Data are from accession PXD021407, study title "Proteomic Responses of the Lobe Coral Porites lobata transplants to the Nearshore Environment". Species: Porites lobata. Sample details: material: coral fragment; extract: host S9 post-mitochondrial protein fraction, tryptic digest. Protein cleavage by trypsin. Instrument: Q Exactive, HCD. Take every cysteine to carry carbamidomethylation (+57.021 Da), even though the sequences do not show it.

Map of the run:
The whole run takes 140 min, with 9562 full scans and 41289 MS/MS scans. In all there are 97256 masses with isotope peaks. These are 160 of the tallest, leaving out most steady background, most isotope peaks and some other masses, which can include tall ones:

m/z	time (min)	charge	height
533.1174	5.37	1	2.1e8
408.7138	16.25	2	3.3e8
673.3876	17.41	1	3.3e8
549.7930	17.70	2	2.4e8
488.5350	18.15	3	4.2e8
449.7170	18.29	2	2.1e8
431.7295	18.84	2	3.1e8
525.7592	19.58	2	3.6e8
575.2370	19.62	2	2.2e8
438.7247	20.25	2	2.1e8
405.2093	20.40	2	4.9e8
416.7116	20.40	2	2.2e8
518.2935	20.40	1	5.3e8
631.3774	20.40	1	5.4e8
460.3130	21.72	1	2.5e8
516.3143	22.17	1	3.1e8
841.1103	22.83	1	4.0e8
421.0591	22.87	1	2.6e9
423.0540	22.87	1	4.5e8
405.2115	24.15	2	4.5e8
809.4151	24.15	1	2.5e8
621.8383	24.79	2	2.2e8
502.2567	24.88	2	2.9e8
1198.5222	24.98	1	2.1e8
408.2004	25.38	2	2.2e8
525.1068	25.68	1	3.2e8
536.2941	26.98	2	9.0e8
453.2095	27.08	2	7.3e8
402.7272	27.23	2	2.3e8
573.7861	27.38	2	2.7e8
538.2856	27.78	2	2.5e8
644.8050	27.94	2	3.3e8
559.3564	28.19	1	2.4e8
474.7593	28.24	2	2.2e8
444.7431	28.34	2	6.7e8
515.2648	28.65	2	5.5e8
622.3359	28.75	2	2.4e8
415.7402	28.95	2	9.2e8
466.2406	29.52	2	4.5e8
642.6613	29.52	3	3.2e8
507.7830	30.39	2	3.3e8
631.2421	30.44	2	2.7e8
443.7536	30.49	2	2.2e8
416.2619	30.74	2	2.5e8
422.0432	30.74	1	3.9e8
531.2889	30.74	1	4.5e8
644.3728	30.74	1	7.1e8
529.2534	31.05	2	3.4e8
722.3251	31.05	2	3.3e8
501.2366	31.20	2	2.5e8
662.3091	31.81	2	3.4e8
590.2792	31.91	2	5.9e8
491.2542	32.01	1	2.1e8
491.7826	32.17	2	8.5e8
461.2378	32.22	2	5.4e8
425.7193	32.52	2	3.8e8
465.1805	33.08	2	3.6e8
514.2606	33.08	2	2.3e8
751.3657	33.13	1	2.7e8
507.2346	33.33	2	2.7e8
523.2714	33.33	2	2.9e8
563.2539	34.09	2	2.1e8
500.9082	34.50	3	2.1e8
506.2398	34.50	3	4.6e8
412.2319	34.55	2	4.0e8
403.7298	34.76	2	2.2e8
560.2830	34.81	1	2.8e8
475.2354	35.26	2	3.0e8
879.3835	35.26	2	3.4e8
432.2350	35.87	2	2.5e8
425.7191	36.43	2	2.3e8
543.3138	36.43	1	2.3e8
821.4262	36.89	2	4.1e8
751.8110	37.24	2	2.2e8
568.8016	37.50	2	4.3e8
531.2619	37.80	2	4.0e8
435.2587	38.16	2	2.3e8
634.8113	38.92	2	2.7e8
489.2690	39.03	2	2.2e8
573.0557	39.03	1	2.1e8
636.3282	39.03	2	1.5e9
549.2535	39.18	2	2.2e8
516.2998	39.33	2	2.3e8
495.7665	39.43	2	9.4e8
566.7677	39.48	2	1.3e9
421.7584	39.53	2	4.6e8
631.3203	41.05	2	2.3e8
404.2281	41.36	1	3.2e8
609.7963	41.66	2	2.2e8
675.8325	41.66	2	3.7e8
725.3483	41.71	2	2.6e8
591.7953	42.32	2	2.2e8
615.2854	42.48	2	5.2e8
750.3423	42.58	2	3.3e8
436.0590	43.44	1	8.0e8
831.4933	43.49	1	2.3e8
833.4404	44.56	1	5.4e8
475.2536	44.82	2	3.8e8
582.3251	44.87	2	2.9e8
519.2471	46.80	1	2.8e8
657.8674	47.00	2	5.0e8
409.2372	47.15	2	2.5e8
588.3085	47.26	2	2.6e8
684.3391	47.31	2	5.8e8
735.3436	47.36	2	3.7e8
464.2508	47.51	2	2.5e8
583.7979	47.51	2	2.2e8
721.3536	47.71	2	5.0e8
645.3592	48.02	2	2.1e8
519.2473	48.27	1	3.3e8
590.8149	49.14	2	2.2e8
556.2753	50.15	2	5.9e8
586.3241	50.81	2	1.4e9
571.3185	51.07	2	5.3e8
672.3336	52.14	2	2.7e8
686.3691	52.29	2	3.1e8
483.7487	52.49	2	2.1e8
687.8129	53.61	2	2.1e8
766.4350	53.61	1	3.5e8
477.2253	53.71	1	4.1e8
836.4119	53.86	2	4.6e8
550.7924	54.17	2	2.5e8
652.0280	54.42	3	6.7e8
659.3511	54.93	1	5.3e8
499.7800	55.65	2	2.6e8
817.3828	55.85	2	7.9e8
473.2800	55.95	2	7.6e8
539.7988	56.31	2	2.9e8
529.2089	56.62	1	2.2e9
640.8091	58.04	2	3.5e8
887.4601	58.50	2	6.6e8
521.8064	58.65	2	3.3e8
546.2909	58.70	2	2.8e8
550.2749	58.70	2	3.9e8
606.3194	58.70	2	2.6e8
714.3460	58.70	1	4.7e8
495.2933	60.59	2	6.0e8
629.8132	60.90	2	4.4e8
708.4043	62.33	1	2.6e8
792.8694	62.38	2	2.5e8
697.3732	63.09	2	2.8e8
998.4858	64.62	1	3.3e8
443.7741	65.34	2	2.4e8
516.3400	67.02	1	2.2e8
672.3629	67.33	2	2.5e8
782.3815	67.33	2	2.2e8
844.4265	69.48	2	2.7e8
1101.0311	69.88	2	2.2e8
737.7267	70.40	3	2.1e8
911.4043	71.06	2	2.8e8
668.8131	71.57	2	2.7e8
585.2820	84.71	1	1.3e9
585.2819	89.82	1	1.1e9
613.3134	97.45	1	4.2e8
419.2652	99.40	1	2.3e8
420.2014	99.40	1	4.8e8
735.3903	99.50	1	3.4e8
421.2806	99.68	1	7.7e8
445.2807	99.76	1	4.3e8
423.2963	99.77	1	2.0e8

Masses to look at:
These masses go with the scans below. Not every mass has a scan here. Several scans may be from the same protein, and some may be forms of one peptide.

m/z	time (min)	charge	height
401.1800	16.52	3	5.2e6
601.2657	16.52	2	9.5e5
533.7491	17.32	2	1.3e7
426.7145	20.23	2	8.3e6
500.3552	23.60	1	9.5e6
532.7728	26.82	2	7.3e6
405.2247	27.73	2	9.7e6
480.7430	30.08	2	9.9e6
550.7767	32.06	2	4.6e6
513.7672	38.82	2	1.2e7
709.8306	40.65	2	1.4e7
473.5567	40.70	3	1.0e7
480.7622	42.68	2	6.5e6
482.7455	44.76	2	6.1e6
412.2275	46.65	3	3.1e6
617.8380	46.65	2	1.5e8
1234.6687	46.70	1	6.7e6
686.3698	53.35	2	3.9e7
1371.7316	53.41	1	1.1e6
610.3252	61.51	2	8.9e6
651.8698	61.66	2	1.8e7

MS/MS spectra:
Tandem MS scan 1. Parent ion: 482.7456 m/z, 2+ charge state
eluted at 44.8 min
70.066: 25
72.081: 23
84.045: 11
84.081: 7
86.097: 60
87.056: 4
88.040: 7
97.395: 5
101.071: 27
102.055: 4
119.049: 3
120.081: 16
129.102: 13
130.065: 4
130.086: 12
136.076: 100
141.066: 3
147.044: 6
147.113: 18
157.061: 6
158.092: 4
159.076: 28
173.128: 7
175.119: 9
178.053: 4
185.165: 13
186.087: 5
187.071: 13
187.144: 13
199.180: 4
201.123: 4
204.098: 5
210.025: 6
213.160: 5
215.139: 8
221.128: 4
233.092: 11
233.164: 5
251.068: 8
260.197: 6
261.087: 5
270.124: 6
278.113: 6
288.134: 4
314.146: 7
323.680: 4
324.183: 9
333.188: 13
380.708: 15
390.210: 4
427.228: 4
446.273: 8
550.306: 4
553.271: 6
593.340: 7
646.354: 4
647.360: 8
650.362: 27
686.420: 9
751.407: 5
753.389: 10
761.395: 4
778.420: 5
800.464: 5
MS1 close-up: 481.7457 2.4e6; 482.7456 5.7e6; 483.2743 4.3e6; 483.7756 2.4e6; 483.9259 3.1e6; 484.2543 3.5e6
Identified fragments: 175.119 y1 | 333.188 y3 | 446.273 y4 | 593.340 y5 | 650.362 y6 | 778.420 y7 | 187.071 b2 | 158.092 y1-NH3 | 761.395 y7-NH3 | 380.708 y7-H2O++ | 88.040 a1 | 159.076 a2 | 84.045 imm(Q-NH3) | 86.097 imm(L/I) | 101.071 imm(Q) | 120.081 imm(F)
Sequences that fit:
1. DAQGFLSAR (99%)
Protein: Uncharacterized protein (PLOB_00015154, A0ABN8R4R2)

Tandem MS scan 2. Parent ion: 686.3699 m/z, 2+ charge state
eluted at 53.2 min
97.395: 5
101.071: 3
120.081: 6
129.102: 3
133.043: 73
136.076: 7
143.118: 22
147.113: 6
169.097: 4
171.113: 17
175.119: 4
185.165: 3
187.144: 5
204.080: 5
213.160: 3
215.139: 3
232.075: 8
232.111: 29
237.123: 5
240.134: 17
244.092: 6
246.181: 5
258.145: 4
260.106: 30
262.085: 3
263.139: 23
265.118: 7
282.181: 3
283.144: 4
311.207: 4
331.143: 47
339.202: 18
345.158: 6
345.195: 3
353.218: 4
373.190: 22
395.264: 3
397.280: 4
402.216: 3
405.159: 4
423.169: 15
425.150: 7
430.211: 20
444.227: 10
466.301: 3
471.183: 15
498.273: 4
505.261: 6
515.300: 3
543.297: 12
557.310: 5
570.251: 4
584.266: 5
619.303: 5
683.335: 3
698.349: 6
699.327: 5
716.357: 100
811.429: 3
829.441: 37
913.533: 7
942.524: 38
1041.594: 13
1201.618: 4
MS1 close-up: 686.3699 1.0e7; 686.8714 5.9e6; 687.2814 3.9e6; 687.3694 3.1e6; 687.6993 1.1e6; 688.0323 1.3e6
Identified fragments: 147.113 y1 | 246.181 y2 | 505.261 y5 | 619.303 y6 | 716.357 y7 | 829.441 y8 | 942.524 y9 | 1041.594 y10 | 1201.618 y11 | 171.113 b2 | 331.143 b3 | 430.211 b4 | 543.297 b5 | 129.102 y1-H2O | 698.349 y7-H2O | 699.327 y7-NH3 | 811.429 y8-H2O | 143.118 a2 | 402.216 a4 | 515.300 a5 | 185.165 int VL-CO | 213.160 int VL | 232.111 int VC-CO | 260.106 int VC | 373.190 int CVL | 471.183 int PNGSD | 570.251 int PNGSDV | 133.043 imm(C(cam))
Sequences that fit:
1. AVCVLLPNGSDVK (99%)
Protein: Superoxide dismutase copper/zinc binding domain-containing protein (PLOB_00032396, A0ABN8P1B3)

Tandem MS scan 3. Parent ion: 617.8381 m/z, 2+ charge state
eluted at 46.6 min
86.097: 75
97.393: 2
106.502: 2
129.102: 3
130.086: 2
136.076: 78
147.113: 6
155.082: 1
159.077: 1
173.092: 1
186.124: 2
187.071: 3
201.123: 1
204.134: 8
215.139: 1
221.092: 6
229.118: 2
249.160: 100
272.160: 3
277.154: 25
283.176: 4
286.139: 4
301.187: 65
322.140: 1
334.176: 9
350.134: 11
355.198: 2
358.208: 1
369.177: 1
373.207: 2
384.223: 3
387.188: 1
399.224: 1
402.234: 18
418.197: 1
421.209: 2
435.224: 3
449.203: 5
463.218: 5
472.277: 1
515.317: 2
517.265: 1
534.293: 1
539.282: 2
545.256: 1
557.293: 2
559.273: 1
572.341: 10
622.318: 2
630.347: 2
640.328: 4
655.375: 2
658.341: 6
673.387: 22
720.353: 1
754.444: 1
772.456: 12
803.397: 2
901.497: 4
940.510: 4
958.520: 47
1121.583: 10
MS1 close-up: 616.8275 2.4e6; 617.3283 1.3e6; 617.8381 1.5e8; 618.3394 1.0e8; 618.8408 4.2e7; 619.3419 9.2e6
Identified fragments: 147.113 y1 | 204.134 y2 | 301.187 y3 | 402.234 y4 | 515.317 y5 | 572.341 y6 | 673.387 y7 | 772.456 y8 | 901.497 y9 | 958.520 y10 | 1121.583 y11 | 277.154 b2 | 334.176 b3 | 463.218 b4 | 720.353 b7 | 129.102 y1-H2O | 130.086 y1-NH3 | 186.124 y2-H2O | 283.176 y3-H2O | 384.223 y4-H2O | 655.375 y7-H2O | 754.444 y8-H2O | 940.510 y10-H2O | 249.160 a2 | 435.224 a4 | 155.082 int PG | 159.077 int TG | 187.071 int GE | 201.123 int VT | 215.139 int LT | 221.092 int YG | 229.118 int EV | 272.160 int TGL | 286.139 int GEV | 350.134 int YGE | 373.207 int TGLT | 387.188 int GEVT | 449.203 int YGEV | 86.097 imm(L/I) | 136.076 imm(Y)
Sequences that fit:
1. IYGEVTGLTPGK (99%)
Protein: Superoxide dismutase copper/zinc binding domain-containing protein (PLOB_00032396, A0ABN8P1B3)

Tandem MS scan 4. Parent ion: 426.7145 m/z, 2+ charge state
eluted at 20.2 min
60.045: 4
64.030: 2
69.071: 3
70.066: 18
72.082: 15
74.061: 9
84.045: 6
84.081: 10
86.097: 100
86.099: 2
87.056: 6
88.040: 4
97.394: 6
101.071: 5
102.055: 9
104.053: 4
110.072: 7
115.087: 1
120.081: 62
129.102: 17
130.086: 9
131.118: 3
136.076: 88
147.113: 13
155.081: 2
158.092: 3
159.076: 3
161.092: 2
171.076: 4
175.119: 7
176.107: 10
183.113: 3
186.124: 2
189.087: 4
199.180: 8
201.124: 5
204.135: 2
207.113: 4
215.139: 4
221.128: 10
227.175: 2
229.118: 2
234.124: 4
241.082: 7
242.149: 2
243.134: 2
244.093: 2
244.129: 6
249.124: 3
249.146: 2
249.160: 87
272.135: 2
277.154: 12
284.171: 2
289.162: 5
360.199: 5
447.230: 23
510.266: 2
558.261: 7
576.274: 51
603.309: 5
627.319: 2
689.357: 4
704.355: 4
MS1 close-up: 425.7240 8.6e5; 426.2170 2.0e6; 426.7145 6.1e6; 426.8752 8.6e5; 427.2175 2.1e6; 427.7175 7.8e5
Identified fragments: 175.119 y1 | 289.162 y3 | 360.199 y4 | 447.230 y5 | 576.274 y6 | 689.357 y7 | 277.154 b2 | 158.092 y1-NH3 | 272.135 y3-NH3 | 558.261 y6-H2O | 249.160 a2 | 159.076 int SA | 215.139 int IE-CO | 243.134 int IE | 60.045 imm(S) | 84.045 imm(E-H2O) | 86.097 imm(L/I) | 102.055 imm(E) | 136.076 imm(Y)
Sequences that fit:
1. YIESAGGR (95%)
Protein: folate gamma-glutamyl hydrolase (PLOB_00043457, A0ABN8PGW7)

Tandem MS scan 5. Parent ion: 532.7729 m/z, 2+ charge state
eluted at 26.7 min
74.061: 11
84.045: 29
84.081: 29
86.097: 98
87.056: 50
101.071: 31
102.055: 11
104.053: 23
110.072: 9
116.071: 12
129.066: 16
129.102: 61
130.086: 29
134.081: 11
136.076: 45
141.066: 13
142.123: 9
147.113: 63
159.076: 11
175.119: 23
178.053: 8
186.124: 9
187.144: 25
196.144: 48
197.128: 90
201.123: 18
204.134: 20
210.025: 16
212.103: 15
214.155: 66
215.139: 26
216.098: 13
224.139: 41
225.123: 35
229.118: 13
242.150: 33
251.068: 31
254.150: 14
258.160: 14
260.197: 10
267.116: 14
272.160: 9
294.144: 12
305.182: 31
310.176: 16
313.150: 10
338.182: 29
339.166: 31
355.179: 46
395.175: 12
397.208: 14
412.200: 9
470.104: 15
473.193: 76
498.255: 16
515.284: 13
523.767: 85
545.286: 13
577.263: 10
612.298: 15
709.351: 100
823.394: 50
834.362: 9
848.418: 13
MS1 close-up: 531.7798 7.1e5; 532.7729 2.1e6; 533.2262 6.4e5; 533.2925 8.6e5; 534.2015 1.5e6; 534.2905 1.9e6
Identified fragments: 147.113 y1 | 310.176 y2 | 397.208 y3 | 498.255 y4 | 612.298 y5 | 709.351 y6 | 355.179 y6++ | 823.394 y7 | 412.200 y7++ | 242.150 b2 | 129.102 y1-H2O | 130.086 y1-NH3 | 224.139 b2-H2O | 225.123 b2-NH3 | 338.182 b3-H2O | 339.166 b3-NH3 | 101.071 a1 | 214.155 a2 | 523.767 precursor-H2O++ | 212.103 int NP | 216.098 int NT | 313.150 int PNT | 74.061 imm(T) | 84.045 imm(Q-NH3) | 84.081 imm(K-NH3) | 86.097 imm(L/I) | 87.056 imm(N) | 136.076 imm(Y)
Sequences that fit:
1. QLNPNTSYK (99%)
Protein: Uncharacterized protein (PLOB_00015154, A0ABN8R4R2)

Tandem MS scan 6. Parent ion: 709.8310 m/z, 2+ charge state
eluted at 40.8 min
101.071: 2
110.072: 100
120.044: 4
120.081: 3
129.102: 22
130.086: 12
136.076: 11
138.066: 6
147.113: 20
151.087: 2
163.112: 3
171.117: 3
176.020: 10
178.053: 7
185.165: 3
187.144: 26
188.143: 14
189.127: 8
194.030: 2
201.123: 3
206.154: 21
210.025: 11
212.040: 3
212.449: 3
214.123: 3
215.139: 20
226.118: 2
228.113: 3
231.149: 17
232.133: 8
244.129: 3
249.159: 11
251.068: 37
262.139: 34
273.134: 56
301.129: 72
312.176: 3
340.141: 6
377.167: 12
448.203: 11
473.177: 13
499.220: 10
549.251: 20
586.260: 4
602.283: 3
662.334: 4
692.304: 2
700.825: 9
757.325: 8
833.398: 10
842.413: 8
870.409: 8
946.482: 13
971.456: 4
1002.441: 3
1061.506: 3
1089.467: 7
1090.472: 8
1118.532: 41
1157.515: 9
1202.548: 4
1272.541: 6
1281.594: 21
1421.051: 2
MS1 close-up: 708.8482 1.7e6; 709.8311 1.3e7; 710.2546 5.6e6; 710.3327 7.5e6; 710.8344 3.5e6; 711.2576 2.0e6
Identified fragments: 147.113 y1 | 262.139 y2 | 377.167 y3 | 448.203 y4 | 549.251 y5 | 662.334 y6 | 833.398 y8 | 946.482 y9 | 1061.506 y10 | 1118.532 y11 | 1281.594 y12 | 301.129 b2 | 473.177 b4 | 586.260 b5 | 757.325 b7 | 870.409 b8 | 971.456 b9 | 1157.515 b11 | 1272.541 b12 | 129.102 y1-H2O | 130.086 y1-NH3 | 244.129 y2-H2O | 340.141 b3-H2O | 273.134 a2 | 842.413 a8 | 700.825 precursor-H2O++ | 187.144 int IT-CO | 215.139 int IT | 110.072 imm(H) | 136.076 imm(Y)
Sequences that fit:
1. HYGDLGNITADDK (99%)
Protein: Superoxide dismutase copper/zinc binding domain-containing protein (PLOB_00032396, A0ABN8P1B3)

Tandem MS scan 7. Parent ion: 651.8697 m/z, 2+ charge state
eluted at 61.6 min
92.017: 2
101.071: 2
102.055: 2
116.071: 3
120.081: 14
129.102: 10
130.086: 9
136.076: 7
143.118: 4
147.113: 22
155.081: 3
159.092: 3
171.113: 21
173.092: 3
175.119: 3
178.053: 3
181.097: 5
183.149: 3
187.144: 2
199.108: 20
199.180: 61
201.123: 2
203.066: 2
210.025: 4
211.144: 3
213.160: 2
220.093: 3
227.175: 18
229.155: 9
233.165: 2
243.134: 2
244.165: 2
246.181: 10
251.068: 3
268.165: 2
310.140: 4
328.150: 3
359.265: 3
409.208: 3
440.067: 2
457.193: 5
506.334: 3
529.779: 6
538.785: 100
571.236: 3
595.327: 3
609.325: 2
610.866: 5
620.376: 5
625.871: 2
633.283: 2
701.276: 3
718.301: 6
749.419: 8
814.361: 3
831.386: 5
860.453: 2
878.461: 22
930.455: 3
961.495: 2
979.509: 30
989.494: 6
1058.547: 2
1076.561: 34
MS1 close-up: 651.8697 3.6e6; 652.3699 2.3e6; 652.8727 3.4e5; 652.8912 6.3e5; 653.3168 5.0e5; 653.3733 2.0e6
Identified fragments: 147.113 y1 | 246.181 y2 | 359.265 y3 | 506.334 y4 | 620.376 y5 | 749.419 y6 | 878.461 y7 | 979.509 y8 | 1076.561 y9 | 538.785 y9++ | 595.327 y10++ | 227.175 b2 | 129.102 y1-H2O | 130.086 y1-NH3 | 229.155 y2-NH3 | 860.453 y7-H2O | 961.495 y8-H2O | 1058.547 y9-H2O | 529.779 y9-H2O++ | 199.180 a2 | 171.113 int PT-CO | 181.097 int PT-H2O | 183.149 int LP-CO | 199.108 int PT | 211.144 int LP | 213.160 int LV | 310.140 int PTE-H2O | 328.150 int PTE | 457.193 int PTEE | 571.236 int PTEEN | 718.301 int PTEENF | 102.055 imm(E) | 120.081 imm(F)
Sequences that fit:
1. ILPTEENFLVK (99%)
Protein: EF-hand domain-containing protein (PLOB_00034345, A0ABN8P2F7)

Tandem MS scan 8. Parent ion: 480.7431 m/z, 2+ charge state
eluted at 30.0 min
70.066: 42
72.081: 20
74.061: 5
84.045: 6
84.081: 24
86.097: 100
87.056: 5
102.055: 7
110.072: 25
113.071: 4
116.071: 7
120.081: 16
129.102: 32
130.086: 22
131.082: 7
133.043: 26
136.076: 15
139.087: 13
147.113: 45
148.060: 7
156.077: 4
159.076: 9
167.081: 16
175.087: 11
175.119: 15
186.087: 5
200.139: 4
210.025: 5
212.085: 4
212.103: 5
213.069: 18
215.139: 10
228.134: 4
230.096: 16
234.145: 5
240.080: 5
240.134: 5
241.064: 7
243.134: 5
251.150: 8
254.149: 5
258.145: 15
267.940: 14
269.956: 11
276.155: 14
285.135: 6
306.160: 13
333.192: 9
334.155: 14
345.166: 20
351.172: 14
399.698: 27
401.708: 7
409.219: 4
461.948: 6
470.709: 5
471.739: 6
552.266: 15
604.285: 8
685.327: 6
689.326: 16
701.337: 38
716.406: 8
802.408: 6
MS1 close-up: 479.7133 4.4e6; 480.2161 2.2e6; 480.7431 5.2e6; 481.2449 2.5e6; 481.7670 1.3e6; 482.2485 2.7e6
Identified fragments: 147.113 y1 | 276.155 y2 | 552.266 y4 | 689.326 y5 | 345.166 y5++ | 802.408 y6 | 401.708 y6++ | 159.076 b2 | 409.219 b4 | 685.327 b6 | 129.102 y1-H2O | 130.086 y1-NH3 | 258.145 y2-H2O | 254.149 b3-H2O | 131.082 a2 | 471.739 precursor-H2O++ | 74.061 imm(T) | 84.045 imm(E-H2O) | 84.081 imm(K-NH3) | 86.097 imm(L/I) | 102.055 imm(E) | 110.072 imm(H) | 120.081 imm(F)
Sequences that fit:
1. GTIHFEEK (99%)
Protein: Superoxide dismutase copper/zinc binding domain-containing protein (PLOB_00032396, A0ABN8P1B3)

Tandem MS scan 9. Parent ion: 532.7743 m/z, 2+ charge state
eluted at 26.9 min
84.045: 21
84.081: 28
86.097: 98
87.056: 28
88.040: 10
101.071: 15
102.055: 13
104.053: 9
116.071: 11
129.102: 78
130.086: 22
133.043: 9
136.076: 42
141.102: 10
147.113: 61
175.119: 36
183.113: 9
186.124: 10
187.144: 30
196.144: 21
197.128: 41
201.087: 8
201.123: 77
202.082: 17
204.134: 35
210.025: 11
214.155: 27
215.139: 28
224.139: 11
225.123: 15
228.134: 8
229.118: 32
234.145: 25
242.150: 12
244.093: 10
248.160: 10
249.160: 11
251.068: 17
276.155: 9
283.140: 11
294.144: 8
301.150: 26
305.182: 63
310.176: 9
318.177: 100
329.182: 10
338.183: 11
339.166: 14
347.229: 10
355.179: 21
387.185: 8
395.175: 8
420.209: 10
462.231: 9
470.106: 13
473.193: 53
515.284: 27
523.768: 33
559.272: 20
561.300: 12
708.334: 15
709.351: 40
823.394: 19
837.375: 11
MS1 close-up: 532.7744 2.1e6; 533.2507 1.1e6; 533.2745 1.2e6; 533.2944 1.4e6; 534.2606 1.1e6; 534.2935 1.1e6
The same precursor as scan 5 and at about the same time. Recurring here: that scan's b2, y1, y2, y6, y6++ and y7.
Identified fragments: 147.113 y1 | 310.176 y2 | 709.351 y6 | 355.179 y6++ | 823.394 y7 | 242.150 b2 | 129.102 y1-H2O | 130.086 y1-NH3 | 224.139 b2-H2O | 225.123 b2-NH3 | 338.183 b3-H2O | 339.166 b3-NH3 | 101.071 a1 | 214.155 a2 | 523.768 precursor-H2O++ | 84.045 imm(Q-NH3) | 84.081 imm(K-NH3) | 86.097 imm(L/I) | 87.056 imm(N) | 136.076 imm(Y)
Sequences that fit:
1. QLNPNTSYK (95%)
Protein: Uncharacterized protein (PLOB_00015154, A0ABN8R4R2)

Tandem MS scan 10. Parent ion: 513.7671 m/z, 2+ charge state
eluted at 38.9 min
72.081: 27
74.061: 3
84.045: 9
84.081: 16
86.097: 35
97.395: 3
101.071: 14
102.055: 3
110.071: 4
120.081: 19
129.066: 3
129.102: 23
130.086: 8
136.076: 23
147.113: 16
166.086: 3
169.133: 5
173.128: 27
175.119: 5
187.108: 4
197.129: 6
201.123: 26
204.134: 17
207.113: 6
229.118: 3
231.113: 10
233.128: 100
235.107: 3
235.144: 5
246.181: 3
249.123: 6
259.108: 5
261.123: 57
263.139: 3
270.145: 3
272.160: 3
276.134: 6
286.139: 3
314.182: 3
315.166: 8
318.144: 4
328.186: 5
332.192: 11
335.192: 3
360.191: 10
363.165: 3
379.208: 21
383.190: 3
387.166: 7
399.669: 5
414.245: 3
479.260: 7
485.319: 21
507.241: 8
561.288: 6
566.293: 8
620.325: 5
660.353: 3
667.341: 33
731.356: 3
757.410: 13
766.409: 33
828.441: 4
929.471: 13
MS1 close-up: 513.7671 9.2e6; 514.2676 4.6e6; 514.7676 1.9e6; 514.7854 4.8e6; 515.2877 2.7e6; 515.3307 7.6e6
Identified fragments: 147.113 y1 | 204.134 y2 | 332.192 y3 | 479.260 y4 | 566.293 y5 | 667.341 y6 | 766.409 y7 | 929.471 y8 | 261.123 b2 | 360.191 b3 | 129.102 y1-H2O | 130.086 y1-NH3 | 187.108 y2-NH3 | 314.182 y3-H2O | 315.166 y3-NH3 | 233.128 a2 | 173.128 int VT-CO | 201.123 int VT | 207.113 int SF-CO | 235.107 int SF | 235.144 int YV-CO | 263.139 int YV | 276.134 int FQ | 363.165 int SFQ | 72.081 imm(V) | 74.061 imm(T) | 84.045 imm(Q-NH3) | 84.081 imm(K-NH3) | 101.071 imm(Q) | 120.081 imm(F) | 136.076 imm(Y)
Sequences that fit:
1. PYVTSFQGK (99%)
Protein: EF-hand domain-containing protein (PLOB_00034345, A0ABN8P2F7)

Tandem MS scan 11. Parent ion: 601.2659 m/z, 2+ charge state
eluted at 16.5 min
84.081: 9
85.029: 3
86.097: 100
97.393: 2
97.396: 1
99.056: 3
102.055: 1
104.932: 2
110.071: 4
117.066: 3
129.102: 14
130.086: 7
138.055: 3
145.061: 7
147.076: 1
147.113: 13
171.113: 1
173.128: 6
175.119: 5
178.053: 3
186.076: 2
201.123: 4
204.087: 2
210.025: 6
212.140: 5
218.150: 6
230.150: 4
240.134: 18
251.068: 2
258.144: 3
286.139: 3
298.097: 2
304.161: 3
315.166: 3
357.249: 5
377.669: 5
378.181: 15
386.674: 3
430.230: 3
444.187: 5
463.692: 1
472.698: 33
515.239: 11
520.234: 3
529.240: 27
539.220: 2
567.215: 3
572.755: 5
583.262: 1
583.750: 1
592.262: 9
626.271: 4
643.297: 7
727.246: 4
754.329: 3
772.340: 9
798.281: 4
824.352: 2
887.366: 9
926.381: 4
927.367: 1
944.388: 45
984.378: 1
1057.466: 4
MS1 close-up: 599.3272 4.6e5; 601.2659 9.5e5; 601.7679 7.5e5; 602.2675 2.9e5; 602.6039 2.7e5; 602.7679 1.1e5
Identified fragments: 147.113 y1 | 218.150 y2 | 378.181 y3 | 515.239 y4 | 643.297 y5 | 772.340 y6 | 386.674 y6++ | 887.366 y7 | 444.187 y7++ | 944.388 y8 | 472.698 y8++ | 1057.466 y9 | 529.240 y9++ | 572.755 y10++ | 145.061 b2 | 258.144 b3 | 315.166 b4 | 824.352 b8 | 984.378 b9 | 129.102 y1-H2O | 130.086 y1-NH3 | 201.123 y2-NH3 | 626.271 y5-NH3 | 754.329 y6-H2O | 377.669 y6-H2O++ | 926.381 y8-H2O | 927.367 y8-NH3 | 463.692 y8-H2O++ | 520.234 y9-H2O++ | 240.134 b3-H2O | 117.066 a2 | 230.150 a3 | 592.262 precursor-H2O++ | 171.113 int IG | 286.139 int IGD | 298.097 int HC | 84.081 imm(K-NH3) | 86.097 imm(L/I) | 102.055 imm(E) | 110.071 imm(H)
Sequences that fit:
1. GSIGDEQHCAK (99%)
Protein: Uncharacterized protein (PLOB_00015154, A0ABN8R4R2)

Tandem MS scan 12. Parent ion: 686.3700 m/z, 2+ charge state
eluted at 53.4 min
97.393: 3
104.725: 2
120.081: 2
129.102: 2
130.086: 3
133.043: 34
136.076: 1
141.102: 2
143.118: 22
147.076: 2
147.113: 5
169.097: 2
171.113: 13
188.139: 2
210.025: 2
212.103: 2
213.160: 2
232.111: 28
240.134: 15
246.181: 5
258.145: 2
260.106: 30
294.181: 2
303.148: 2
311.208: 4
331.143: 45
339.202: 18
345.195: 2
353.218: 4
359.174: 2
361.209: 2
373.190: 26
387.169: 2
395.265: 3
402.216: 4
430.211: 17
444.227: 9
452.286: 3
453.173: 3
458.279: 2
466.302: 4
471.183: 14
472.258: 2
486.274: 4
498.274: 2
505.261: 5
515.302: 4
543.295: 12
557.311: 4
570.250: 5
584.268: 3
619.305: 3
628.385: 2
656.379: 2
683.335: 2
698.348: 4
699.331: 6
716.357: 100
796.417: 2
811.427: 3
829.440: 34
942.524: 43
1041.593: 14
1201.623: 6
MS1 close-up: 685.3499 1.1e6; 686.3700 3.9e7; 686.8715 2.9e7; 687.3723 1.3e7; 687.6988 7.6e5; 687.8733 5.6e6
Same precursor as scan 2 and at about the same time. Shared peaks include that scan's y2, y5, y6, y7, y8, y9, y10 and y11.
Identified fragments: 147.113 y1 | 246.181 y2 | 361.209 y3 | 505.261 y5 | 619.305 y6 | 716.357 y7 | 829.440 y8 | 942.524 y9 | 1041.593 y10 | 1201.623 y11 | 171.113 b2 | 331.143 b3 | 430.211 b4 | 543.295 b5 | 656.379 b6 | 129.102 y1-H2O | 130.086 y1-NH3 | 698.348 y7-H2O | 699.331 y7-NH3 | 811.427 y8-H2O | 143.118 a2 | 303.148 a3 | 402.216 a4 | 515.302 a5 | 628.385 a6 | 212.103 int PN | 213.160 int VL | 232.111 int VC-CO | 260.106 int VC | 359.174 int VCV | 373.190 int CVL | 471.183 int PNGSD | 472.258 int VCVL | 486.274 int CVLL | 570.250 int PNGSDV | 133.043 imm(C(cam))
Sequences that fit:
1. AVCVLLPNGSDVK (99%)
Protein: Superoxide dismutase copper/zinc binding domain-containing protein (PLOB_00032396, A0ABN8P1B3)

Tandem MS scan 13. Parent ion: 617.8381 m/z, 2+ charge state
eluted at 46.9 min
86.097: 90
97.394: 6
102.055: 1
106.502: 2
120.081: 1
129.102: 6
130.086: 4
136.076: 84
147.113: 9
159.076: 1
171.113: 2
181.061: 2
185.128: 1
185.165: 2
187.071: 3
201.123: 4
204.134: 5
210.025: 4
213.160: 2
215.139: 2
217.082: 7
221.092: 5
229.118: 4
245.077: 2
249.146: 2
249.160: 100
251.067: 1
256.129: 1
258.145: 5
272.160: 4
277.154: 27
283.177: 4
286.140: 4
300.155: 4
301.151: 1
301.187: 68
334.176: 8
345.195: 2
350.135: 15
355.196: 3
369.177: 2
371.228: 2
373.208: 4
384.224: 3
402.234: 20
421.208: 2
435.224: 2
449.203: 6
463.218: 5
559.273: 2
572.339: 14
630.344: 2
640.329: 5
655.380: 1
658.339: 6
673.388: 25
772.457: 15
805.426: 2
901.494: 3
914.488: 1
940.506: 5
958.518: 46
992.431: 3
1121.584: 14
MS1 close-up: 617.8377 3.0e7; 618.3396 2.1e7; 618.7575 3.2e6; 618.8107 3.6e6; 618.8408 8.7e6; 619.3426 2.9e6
Same precursor as scan 3 and at about the same time. Shared peaks include that scan's y3, y4, y6, y7, y8, y9, y10 and y11.
Identified fragments: 147.113 y1 | 204.134 y2 | 301.187 y3 | 402.234 y4 | 572.339 y6 | 673.388 y7 | 772.457 y8 | 901.494 y9 | 958.518 y10 | 1121.584 y11 | 277.154 b2 | 334.176 b3 | 463.218 b4 | 129.102 y1-H2O | 130.086 y1-NH3 | 283.177 y3-H2O | 384.224 y4-H2O | 655.380 y7-H2O | 940.506 y10-H2O | 249.160 a2 | 435.224 a4 | 159.076 int TG | 171.113 int GL | 187.071 int GE | 201.123 int VT | 215.139 int LT | 221.092 int YG | 229.118 int EV | 256.129 int TPG | 258.145 int VTG | 272.160 int TGL | 286.140 int GEV | 350.135 int YGE | 371.228 int VTGL | 373.208 int TGLT | 449.203 int YGEV | 86.097 imm(L/I) | 102.055 imm(E) | 136.076 imm(Y)
Sequences that fit:
1. IYGEVTGLTPGK (99%)
Protein: Superoxide dismutase copper/zinc binding domain-containing protein (PLOB_00032396, A0ABN8P1B3)

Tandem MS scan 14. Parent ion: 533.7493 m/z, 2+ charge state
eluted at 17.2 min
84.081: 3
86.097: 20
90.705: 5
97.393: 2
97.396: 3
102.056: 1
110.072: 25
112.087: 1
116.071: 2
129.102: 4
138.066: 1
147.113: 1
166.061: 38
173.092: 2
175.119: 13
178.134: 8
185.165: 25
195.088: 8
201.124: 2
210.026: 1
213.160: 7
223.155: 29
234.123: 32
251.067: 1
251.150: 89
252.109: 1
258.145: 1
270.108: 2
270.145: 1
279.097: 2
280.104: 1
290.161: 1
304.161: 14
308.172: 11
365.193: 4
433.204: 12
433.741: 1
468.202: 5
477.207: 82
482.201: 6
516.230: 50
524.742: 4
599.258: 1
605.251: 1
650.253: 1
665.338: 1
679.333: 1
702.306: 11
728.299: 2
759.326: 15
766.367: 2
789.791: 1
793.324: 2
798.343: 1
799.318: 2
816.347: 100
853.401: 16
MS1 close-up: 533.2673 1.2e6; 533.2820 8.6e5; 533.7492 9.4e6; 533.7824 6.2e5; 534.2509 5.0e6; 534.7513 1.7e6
Identified fragments: 175.119 y1 | 304.161 y2 | 433.204 y3 | 605.251 y5 | 702.306 y6 | 759.326 y7 | 816.347 y8 | 477.207 y9++ | 251.150 b2 | 308.172 b3 | 365.193 b4 | 798.343 y8-H2O | 799.318 y8-NH3 | 468.202 y9-H2O++ | 290.161 b3-H2O | 223.155 a2 | 524.742 precursor-H2O++ | 195.088 int HG | 252.109 int HGG | 270.108 int PGD | 86.097 imm(L/I) | 102.056 imm(E) | 110.072 imm(H) | 112.087 imm(R-NH3)
Sequences that fit:
1. LHGGPGDEER (99%)
Protein: Superoxide dismutase copper/zinc binding domain-containing protein (PLOB_00032396, A0ABN8P1B3)

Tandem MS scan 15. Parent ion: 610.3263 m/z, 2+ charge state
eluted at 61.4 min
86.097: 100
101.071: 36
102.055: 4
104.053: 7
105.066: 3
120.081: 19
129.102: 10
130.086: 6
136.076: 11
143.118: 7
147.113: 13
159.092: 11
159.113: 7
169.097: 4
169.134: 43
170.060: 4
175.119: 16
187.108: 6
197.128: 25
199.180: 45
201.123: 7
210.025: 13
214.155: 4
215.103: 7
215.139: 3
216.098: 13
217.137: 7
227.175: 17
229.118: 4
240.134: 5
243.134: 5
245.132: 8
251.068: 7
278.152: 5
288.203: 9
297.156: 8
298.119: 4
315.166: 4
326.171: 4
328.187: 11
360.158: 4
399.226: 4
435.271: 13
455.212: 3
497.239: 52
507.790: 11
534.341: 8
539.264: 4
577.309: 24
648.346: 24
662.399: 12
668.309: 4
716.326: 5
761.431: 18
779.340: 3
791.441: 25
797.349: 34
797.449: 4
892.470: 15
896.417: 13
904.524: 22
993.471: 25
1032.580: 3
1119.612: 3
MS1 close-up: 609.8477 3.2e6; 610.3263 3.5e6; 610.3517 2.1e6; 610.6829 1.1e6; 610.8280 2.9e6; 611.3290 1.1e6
Identified fragments: 147.113 y1 | 278.152 y2 | 539.264 y4 | 668.309 y5 | 797.349 y6 | 896.417 y7 | 993.471 y8 | 497.239 y8++ | 227.175 b2 | 129.102 y1-H2O | 130.086 y1-NH3 | 779.340 y6-H2O | 199.180 a2 | 169.134 int PV-CO | 197.128 int PV | 201.123 int VE-CO | 229.118 int VE | 326.171 int PVE | 455.212 int PVEE | 716.326 int PVEENF | 86.097 imm(L/I) | 102.055 imm(E) | 104.053 imm(M) | 120.081 imm(F)
Sequences that fit:
1. ILPVEENFMK (95%)
Protein: EF-hand domain-containing protein (PLOB_00034345, A0ABN8P2F7)
Looks chimeric with: VSQLEQVFIR (2+), giving 175.119 y1 | 187.108 b2 | 288.203 y2 | 315.166 b3 | 435.271 y3 | 534.341 y4 | 662.399 y5 | 791.441 y6 | 904.524 y7 | 1032.580 y8 | 1119.612 y9

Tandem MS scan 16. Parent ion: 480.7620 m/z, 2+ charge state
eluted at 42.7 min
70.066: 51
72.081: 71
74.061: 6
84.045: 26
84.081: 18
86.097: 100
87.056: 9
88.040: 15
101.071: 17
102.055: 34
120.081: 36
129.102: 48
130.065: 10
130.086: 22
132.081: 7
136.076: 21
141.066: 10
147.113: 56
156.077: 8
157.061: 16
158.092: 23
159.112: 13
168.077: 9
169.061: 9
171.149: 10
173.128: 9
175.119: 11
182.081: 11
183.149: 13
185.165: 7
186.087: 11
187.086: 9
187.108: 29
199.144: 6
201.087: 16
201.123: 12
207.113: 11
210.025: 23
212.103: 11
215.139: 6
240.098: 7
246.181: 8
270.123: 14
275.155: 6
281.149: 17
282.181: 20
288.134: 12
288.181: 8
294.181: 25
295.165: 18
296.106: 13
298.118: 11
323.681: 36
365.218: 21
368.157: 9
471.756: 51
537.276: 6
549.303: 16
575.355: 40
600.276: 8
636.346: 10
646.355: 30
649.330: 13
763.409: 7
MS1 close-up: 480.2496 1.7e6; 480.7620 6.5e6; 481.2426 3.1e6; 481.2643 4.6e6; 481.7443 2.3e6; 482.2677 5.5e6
Identified fragments: 147.113 y1 | 294.181 y2 | 365.218 y3 | 575.355 y5 | 288.181 y5++ | 186.087 b2 | 129.102 y1-H2O | 130.086 y1-NH3 | 168.077 b2-H2O | 169.061 b2-NH3 | 240.098 b3-NH3 | 368.157 b4-H2O | 649.330 b7-H2O | 101.071 a1 | 158.092 a2 | 471.756 precursor-H2O++ | 201.087 int AE | 282.181 int PLA | 70.066 imm(P) | 84.045 imm(E-H2O) | 84.081 imm(K-NH3) | 86.097 imm(L/I) | 102.055 imm(E) | 120.081 imm(F)
Sequences that fit:
1. QGAEPLAFK (99%)
Protein: Uncharacterized protein (PLOB_00015154, A0ABN8R4R2)

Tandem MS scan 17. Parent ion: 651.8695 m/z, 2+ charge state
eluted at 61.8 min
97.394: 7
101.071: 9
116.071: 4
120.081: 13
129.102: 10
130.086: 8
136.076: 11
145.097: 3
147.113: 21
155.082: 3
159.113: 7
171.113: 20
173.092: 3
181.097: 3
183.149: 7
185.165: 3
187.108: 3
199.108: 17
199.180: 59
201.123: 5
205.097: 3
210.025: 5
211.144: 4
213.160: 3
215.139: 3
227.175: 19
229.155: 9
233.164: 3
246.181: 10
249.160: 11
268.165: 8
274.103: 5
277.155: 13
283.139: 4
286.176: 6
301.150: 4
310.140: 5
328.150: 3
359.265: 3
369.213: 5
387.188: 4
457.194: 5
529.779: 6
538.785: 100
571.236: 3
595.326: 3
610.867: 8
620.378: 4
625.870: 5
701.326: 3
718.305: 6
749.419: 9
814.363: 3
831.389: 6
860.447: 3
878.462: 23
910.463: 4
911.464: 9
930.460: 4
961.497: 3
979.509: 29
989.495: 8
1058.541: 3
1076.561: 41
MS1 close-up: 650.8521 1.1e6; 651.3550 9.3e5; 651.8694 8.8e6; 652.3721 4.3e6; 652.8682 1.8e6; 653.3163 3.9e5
Same precursor as scan 7 and at about the same time. The peaks in common include that scan's y3, y5, y6, y7, y8, y9, y9++ and y10++.
Identified fragments: 147.113 y1 | 246.181 y2 | 359.265 y3 | 620.378 y5 | 749.419 y6 | 878.462 y7 | 979.509 y8 | 1076.561 y9 | 538.785 y9++ | 595.326 y10++ | 227.175 b2 | 129.102 y1-H2O | 130.086 y1-NH3 | 229.155 y2-NH3 | 860.447 y7-H2O | 961.497 y8-H2O | 529.779 y9-H2O++ | 199.180 a2 | 171.113 int PT-CO | 181.097 int PT-H2O | 183.149 int LP-CO | 185.165 int LV-CO | 199.108 int PT | 211.144 int LP | 213.160 int LV | 310.140 int PTE-H2O | 328.150 int PTE | 457.194 int PTEE | 571.236 int PTEEN | 718.305 int PTEENF | 120.081 imm(F)
Sequences that fit:
1. ILPTEENFLVK (99%)
Protein: EF-hand domain-containing protein (PLOB_00034345, A0ABN8P2F7)

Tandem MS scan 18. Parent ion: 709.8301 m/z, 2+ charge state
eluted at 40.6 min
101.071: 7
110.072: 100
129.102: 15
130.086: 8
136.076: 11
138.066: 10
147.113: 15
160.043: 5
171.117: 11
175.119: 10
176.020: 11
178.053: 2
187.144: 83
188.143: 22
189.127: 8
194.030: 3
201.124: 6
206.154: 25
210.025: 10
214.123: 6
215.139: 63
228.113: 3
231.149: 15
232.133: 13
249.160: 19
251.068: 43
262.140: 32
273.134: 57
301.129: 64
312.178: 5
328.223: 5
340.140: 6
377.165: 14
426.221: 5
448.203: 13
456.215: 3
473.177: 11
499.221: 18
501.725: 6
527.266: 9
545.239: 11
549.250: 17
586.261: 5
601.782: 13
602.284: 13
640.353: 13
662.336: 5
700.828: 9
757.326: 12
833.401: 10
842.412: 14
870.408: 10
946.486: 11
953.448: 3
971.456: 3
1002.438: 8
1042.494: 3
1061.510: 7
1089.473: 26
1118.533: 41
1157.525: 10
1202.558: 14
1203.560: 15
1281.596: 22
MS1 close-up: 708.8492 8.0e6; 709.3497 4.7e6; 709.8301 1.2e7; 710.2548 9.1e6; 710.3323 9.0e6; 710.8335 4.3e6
The same precursor as scan 6 and at about the same time. Recurring here: that scan's y4, y5, y6, y8, y9, y10, y11 and y12.
Identified fragments: 147.113 y1 | 262.140 y2 | 377.165 y3 | 448.203 y4 | 549.250 y5 | 662.336 y6 | 833.401 y8 | 946.486 y9 | 1061.510 y10 | 1118.533 y11 | 1281.596 y12 | 301.129 b2 | 473.177 b4 | 586.261 b5 | 757.326 b7 | 870.408 b8 | 971.456 b9 | 1042.494 b10 | 1157.525 b11 | 129.102 y1-H2O | 130.086 y1-NH3 | 340.140 b3-H2O | 953.448 b9-H2O | 273.134 a2 | 842.412 a8 | 700.828 precursor-H2O++ | 187.144 int IT-CO | 215.139 int IT | 110.072 imm(H) | 136.076 imm(Y)
Sequences that fit:
1. HYGDLGNITADDK (99%)
Protein: Superoxide dismutase copper/zinc binding domain-containing protein (PLOB_00032396, A0ABN8P1B3)

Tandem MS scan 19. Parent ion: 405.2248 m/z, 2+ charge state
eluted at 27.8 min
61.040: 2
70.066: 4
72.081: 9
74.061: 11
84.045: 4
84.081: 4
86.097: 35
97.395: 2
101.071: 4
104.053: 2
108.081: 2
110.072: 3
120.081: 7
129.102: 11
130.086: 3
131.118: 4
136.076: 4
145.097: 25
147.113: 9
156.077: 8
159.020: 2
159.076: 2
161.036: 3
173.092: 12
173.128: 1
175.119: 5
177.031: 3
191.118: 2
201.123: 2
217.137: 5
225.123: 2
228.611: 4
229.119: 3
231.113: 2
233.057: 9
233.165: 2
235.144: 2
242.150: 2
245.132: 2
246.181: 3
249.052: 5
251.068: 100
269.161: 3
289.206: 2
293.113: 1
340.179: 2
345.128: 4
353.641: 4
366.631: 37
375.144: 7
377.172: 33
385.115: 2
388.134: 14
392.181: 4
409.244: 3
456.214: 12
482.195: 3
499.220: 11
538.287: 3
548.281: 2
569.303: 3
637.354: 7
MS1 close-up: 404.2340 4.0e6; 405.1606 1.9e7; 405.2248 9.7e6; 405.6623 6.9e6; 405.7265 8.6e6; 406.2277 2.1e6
Identified fragments: 147.113 y1 | 246.181 y2 | 409.244 y3 | 538.287 y4 | 637.354 y5 | 173.092 b2 | 129.102 y1-H2O | 130.086 y1-NH3 | 74.061 a1 | 145.097 a2 | 72.081 imm(V) | 84.045 imm(E-H2O) | 84.081 imm(K-NH3) | 136.076 imm(Y)
Sequences that fit:
1. TAVEYVK (99%)
Protein: Uncharacterized protein (PLOB_00015154, A0ABN8R4R2)

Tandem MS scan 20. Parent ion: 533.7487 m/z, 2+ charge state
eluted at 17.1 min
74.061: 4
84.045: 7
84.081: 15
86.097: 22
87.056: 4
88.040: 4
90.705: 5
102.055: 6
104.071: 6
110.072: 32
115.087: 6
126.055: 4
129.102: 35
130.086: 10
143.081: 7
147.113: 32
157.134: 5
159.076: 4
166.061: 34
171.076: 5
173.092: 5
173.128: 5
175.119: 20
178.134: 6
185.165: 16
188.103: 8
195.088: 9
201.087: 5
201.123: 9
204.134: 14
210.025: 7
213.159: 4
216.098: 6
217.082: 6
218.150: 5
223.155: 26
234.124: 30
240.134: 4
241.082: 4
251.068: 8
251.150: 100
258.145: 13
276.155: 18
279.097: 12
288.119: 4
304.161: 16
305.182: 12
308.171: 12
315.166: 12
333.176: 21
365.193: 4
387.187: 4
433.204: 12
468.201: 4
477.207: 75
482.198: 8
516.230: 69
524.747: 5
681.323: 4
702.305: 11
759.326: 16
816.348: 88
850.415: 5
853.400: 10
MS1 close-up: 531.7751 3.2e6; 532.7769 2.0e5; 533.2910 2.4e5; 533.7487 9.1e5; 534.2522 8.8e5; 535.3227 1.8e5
The same precursor as scan 14 and at about the same time. The peaks in common include that scan's b4, y1, y2, y3, y6, y7, y8 and y9++.
Identified fragments: 175.119 y1 | 304.161 y2 | 433.204 y3 | 702.305 y6 | 759.326 y7 | 816.348 y8 | 477.207 y9++ | 251.150 b2 | 308.171 b3 | 365.193 b4 | 468.201 y9-H2O++ | 223.155 a2 | 524.747 precursor-H2O++ | 195.088 int HG | 84.045 imm(E-H2O) | 86.097 imm(L/I) | 88.040 imm(D) | 102.055 imm(E) | 110.072 imm(H)
Sequences that fit:
1. LHGGPGDEER (99%)
Protein: Superoxide dismutase copper/zinc binding domain-containing protein (PLOB_00032396, A0ABN8P1B3)

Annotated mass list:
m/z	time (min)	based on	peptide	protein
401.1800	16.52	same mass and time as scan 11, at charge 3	GSIGDEQHCAK	Uncharacterized protein (A0ABN8R4R2)
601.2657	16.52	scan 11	GSIGDEQHCAK	Uncharacterized protein (A0ABN8R4R2)
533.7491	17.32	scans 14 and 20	LHGGPGDEER	Superoxide dismutase copper/zinc binding domain-containing protein (A0ABN8P1B3)
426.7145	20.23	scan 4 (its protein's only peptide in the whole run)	YIESAGGR	folate gamma-glutamyl hydrolase (A0ABN8PGW7) (rests on one peptide)
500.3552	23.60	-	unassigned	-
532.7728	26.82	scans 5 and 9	QLNPNTSYK	Uncharacterized protein (A0ABN8R4R2)
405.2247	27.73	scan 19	TAVEYVK	Uncharacterized protein (A0ABN8R4R2)
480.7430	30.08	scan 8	GTIHFEEK	Superoxide dismutase copper/zinc binding domain-containing protein (A0ABN8P1B3)
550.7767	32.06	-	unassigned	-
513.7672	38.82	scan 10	PYVTSFQGK	EF-hand domain-containing protein (A0ABN8P2F7)
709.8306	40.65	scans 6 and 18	HYGDLGNITADDK	Superoxide dismutase copper/zinc binding domain-containing protein (A0ABN8P1B3)
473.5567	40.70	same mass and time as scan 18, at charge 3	HYGDLGNITADDK	Superoxide dismutase copper/zinc binding domain-containing protein (A0ABN8P1B3)
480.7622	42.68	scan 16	QGAEPLAFK	Uncharacterized protein (A0ABN8R4R2)
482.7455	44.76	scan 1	DAQGFLSAR	Uncharacterized protein (A0ABN8R4R2)
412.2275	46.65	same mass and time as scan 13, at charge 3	IYGEVTGLTPGK	Superoxide dismutase copper/zinc binding domain-containing protein (A0ABN8P1B3)
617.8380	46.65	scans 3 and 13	IYGEVTGLTPGK	Superoxide dismutase copper/zinc binding domain-containing protein (A0ABN8P1B3)
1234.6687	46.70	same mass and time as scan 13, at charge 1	IYGEVTGLTPGK	Superoxide dismutase copper/zinc binding domain-containing protein (A0ABN8P1B3)
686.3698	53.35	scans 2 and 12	AVCVLLPNGSDVK	Superoxide dismutase copper/zinc binding domain-containing protein (A0ABN8P1B3)
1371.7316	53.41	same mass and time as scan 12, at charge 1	AVCVLLPNGSDVK	Superoxide dismutase copper/zinc binding domain-containing protein (A0ABN8P1B3)
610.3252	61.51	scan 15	ILPVEENFMK	EF-hand domain-containing protein (A0ABN8P2F7)
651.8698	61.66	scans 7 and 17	ILPTEENFLVK	EF-hand domain-containing protein (A0ABN8P2F7)

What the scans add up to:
- Scans 1, 5, 9, 11, 16 and 19: 5 peptides of Uncharacterized protein (PLOB_00015154, A0ABN8R4R2). These scans cover residues 292-309, 546-556, 670-676 and 694-702 of its 1073 residues.
- Scans 2, 3, 6, 8, 12, 13, 14, 18 and 20: 5 peptides of Superoxide dismutase copper/zinc binding domain-containing protein (PLOB_00032396, A0ABN8P1B3). These scans cover residues 51-71, 77-88 and 116-138 of its 387 residues.
- Scans 7, 10, 15 and 17: 3 peptides of EF-hand domain-containing protein (PLOB_00034345, A0ABN8P2F7). These scans cover residues 10-18, 95-105 and 184-193 of its 284 residues.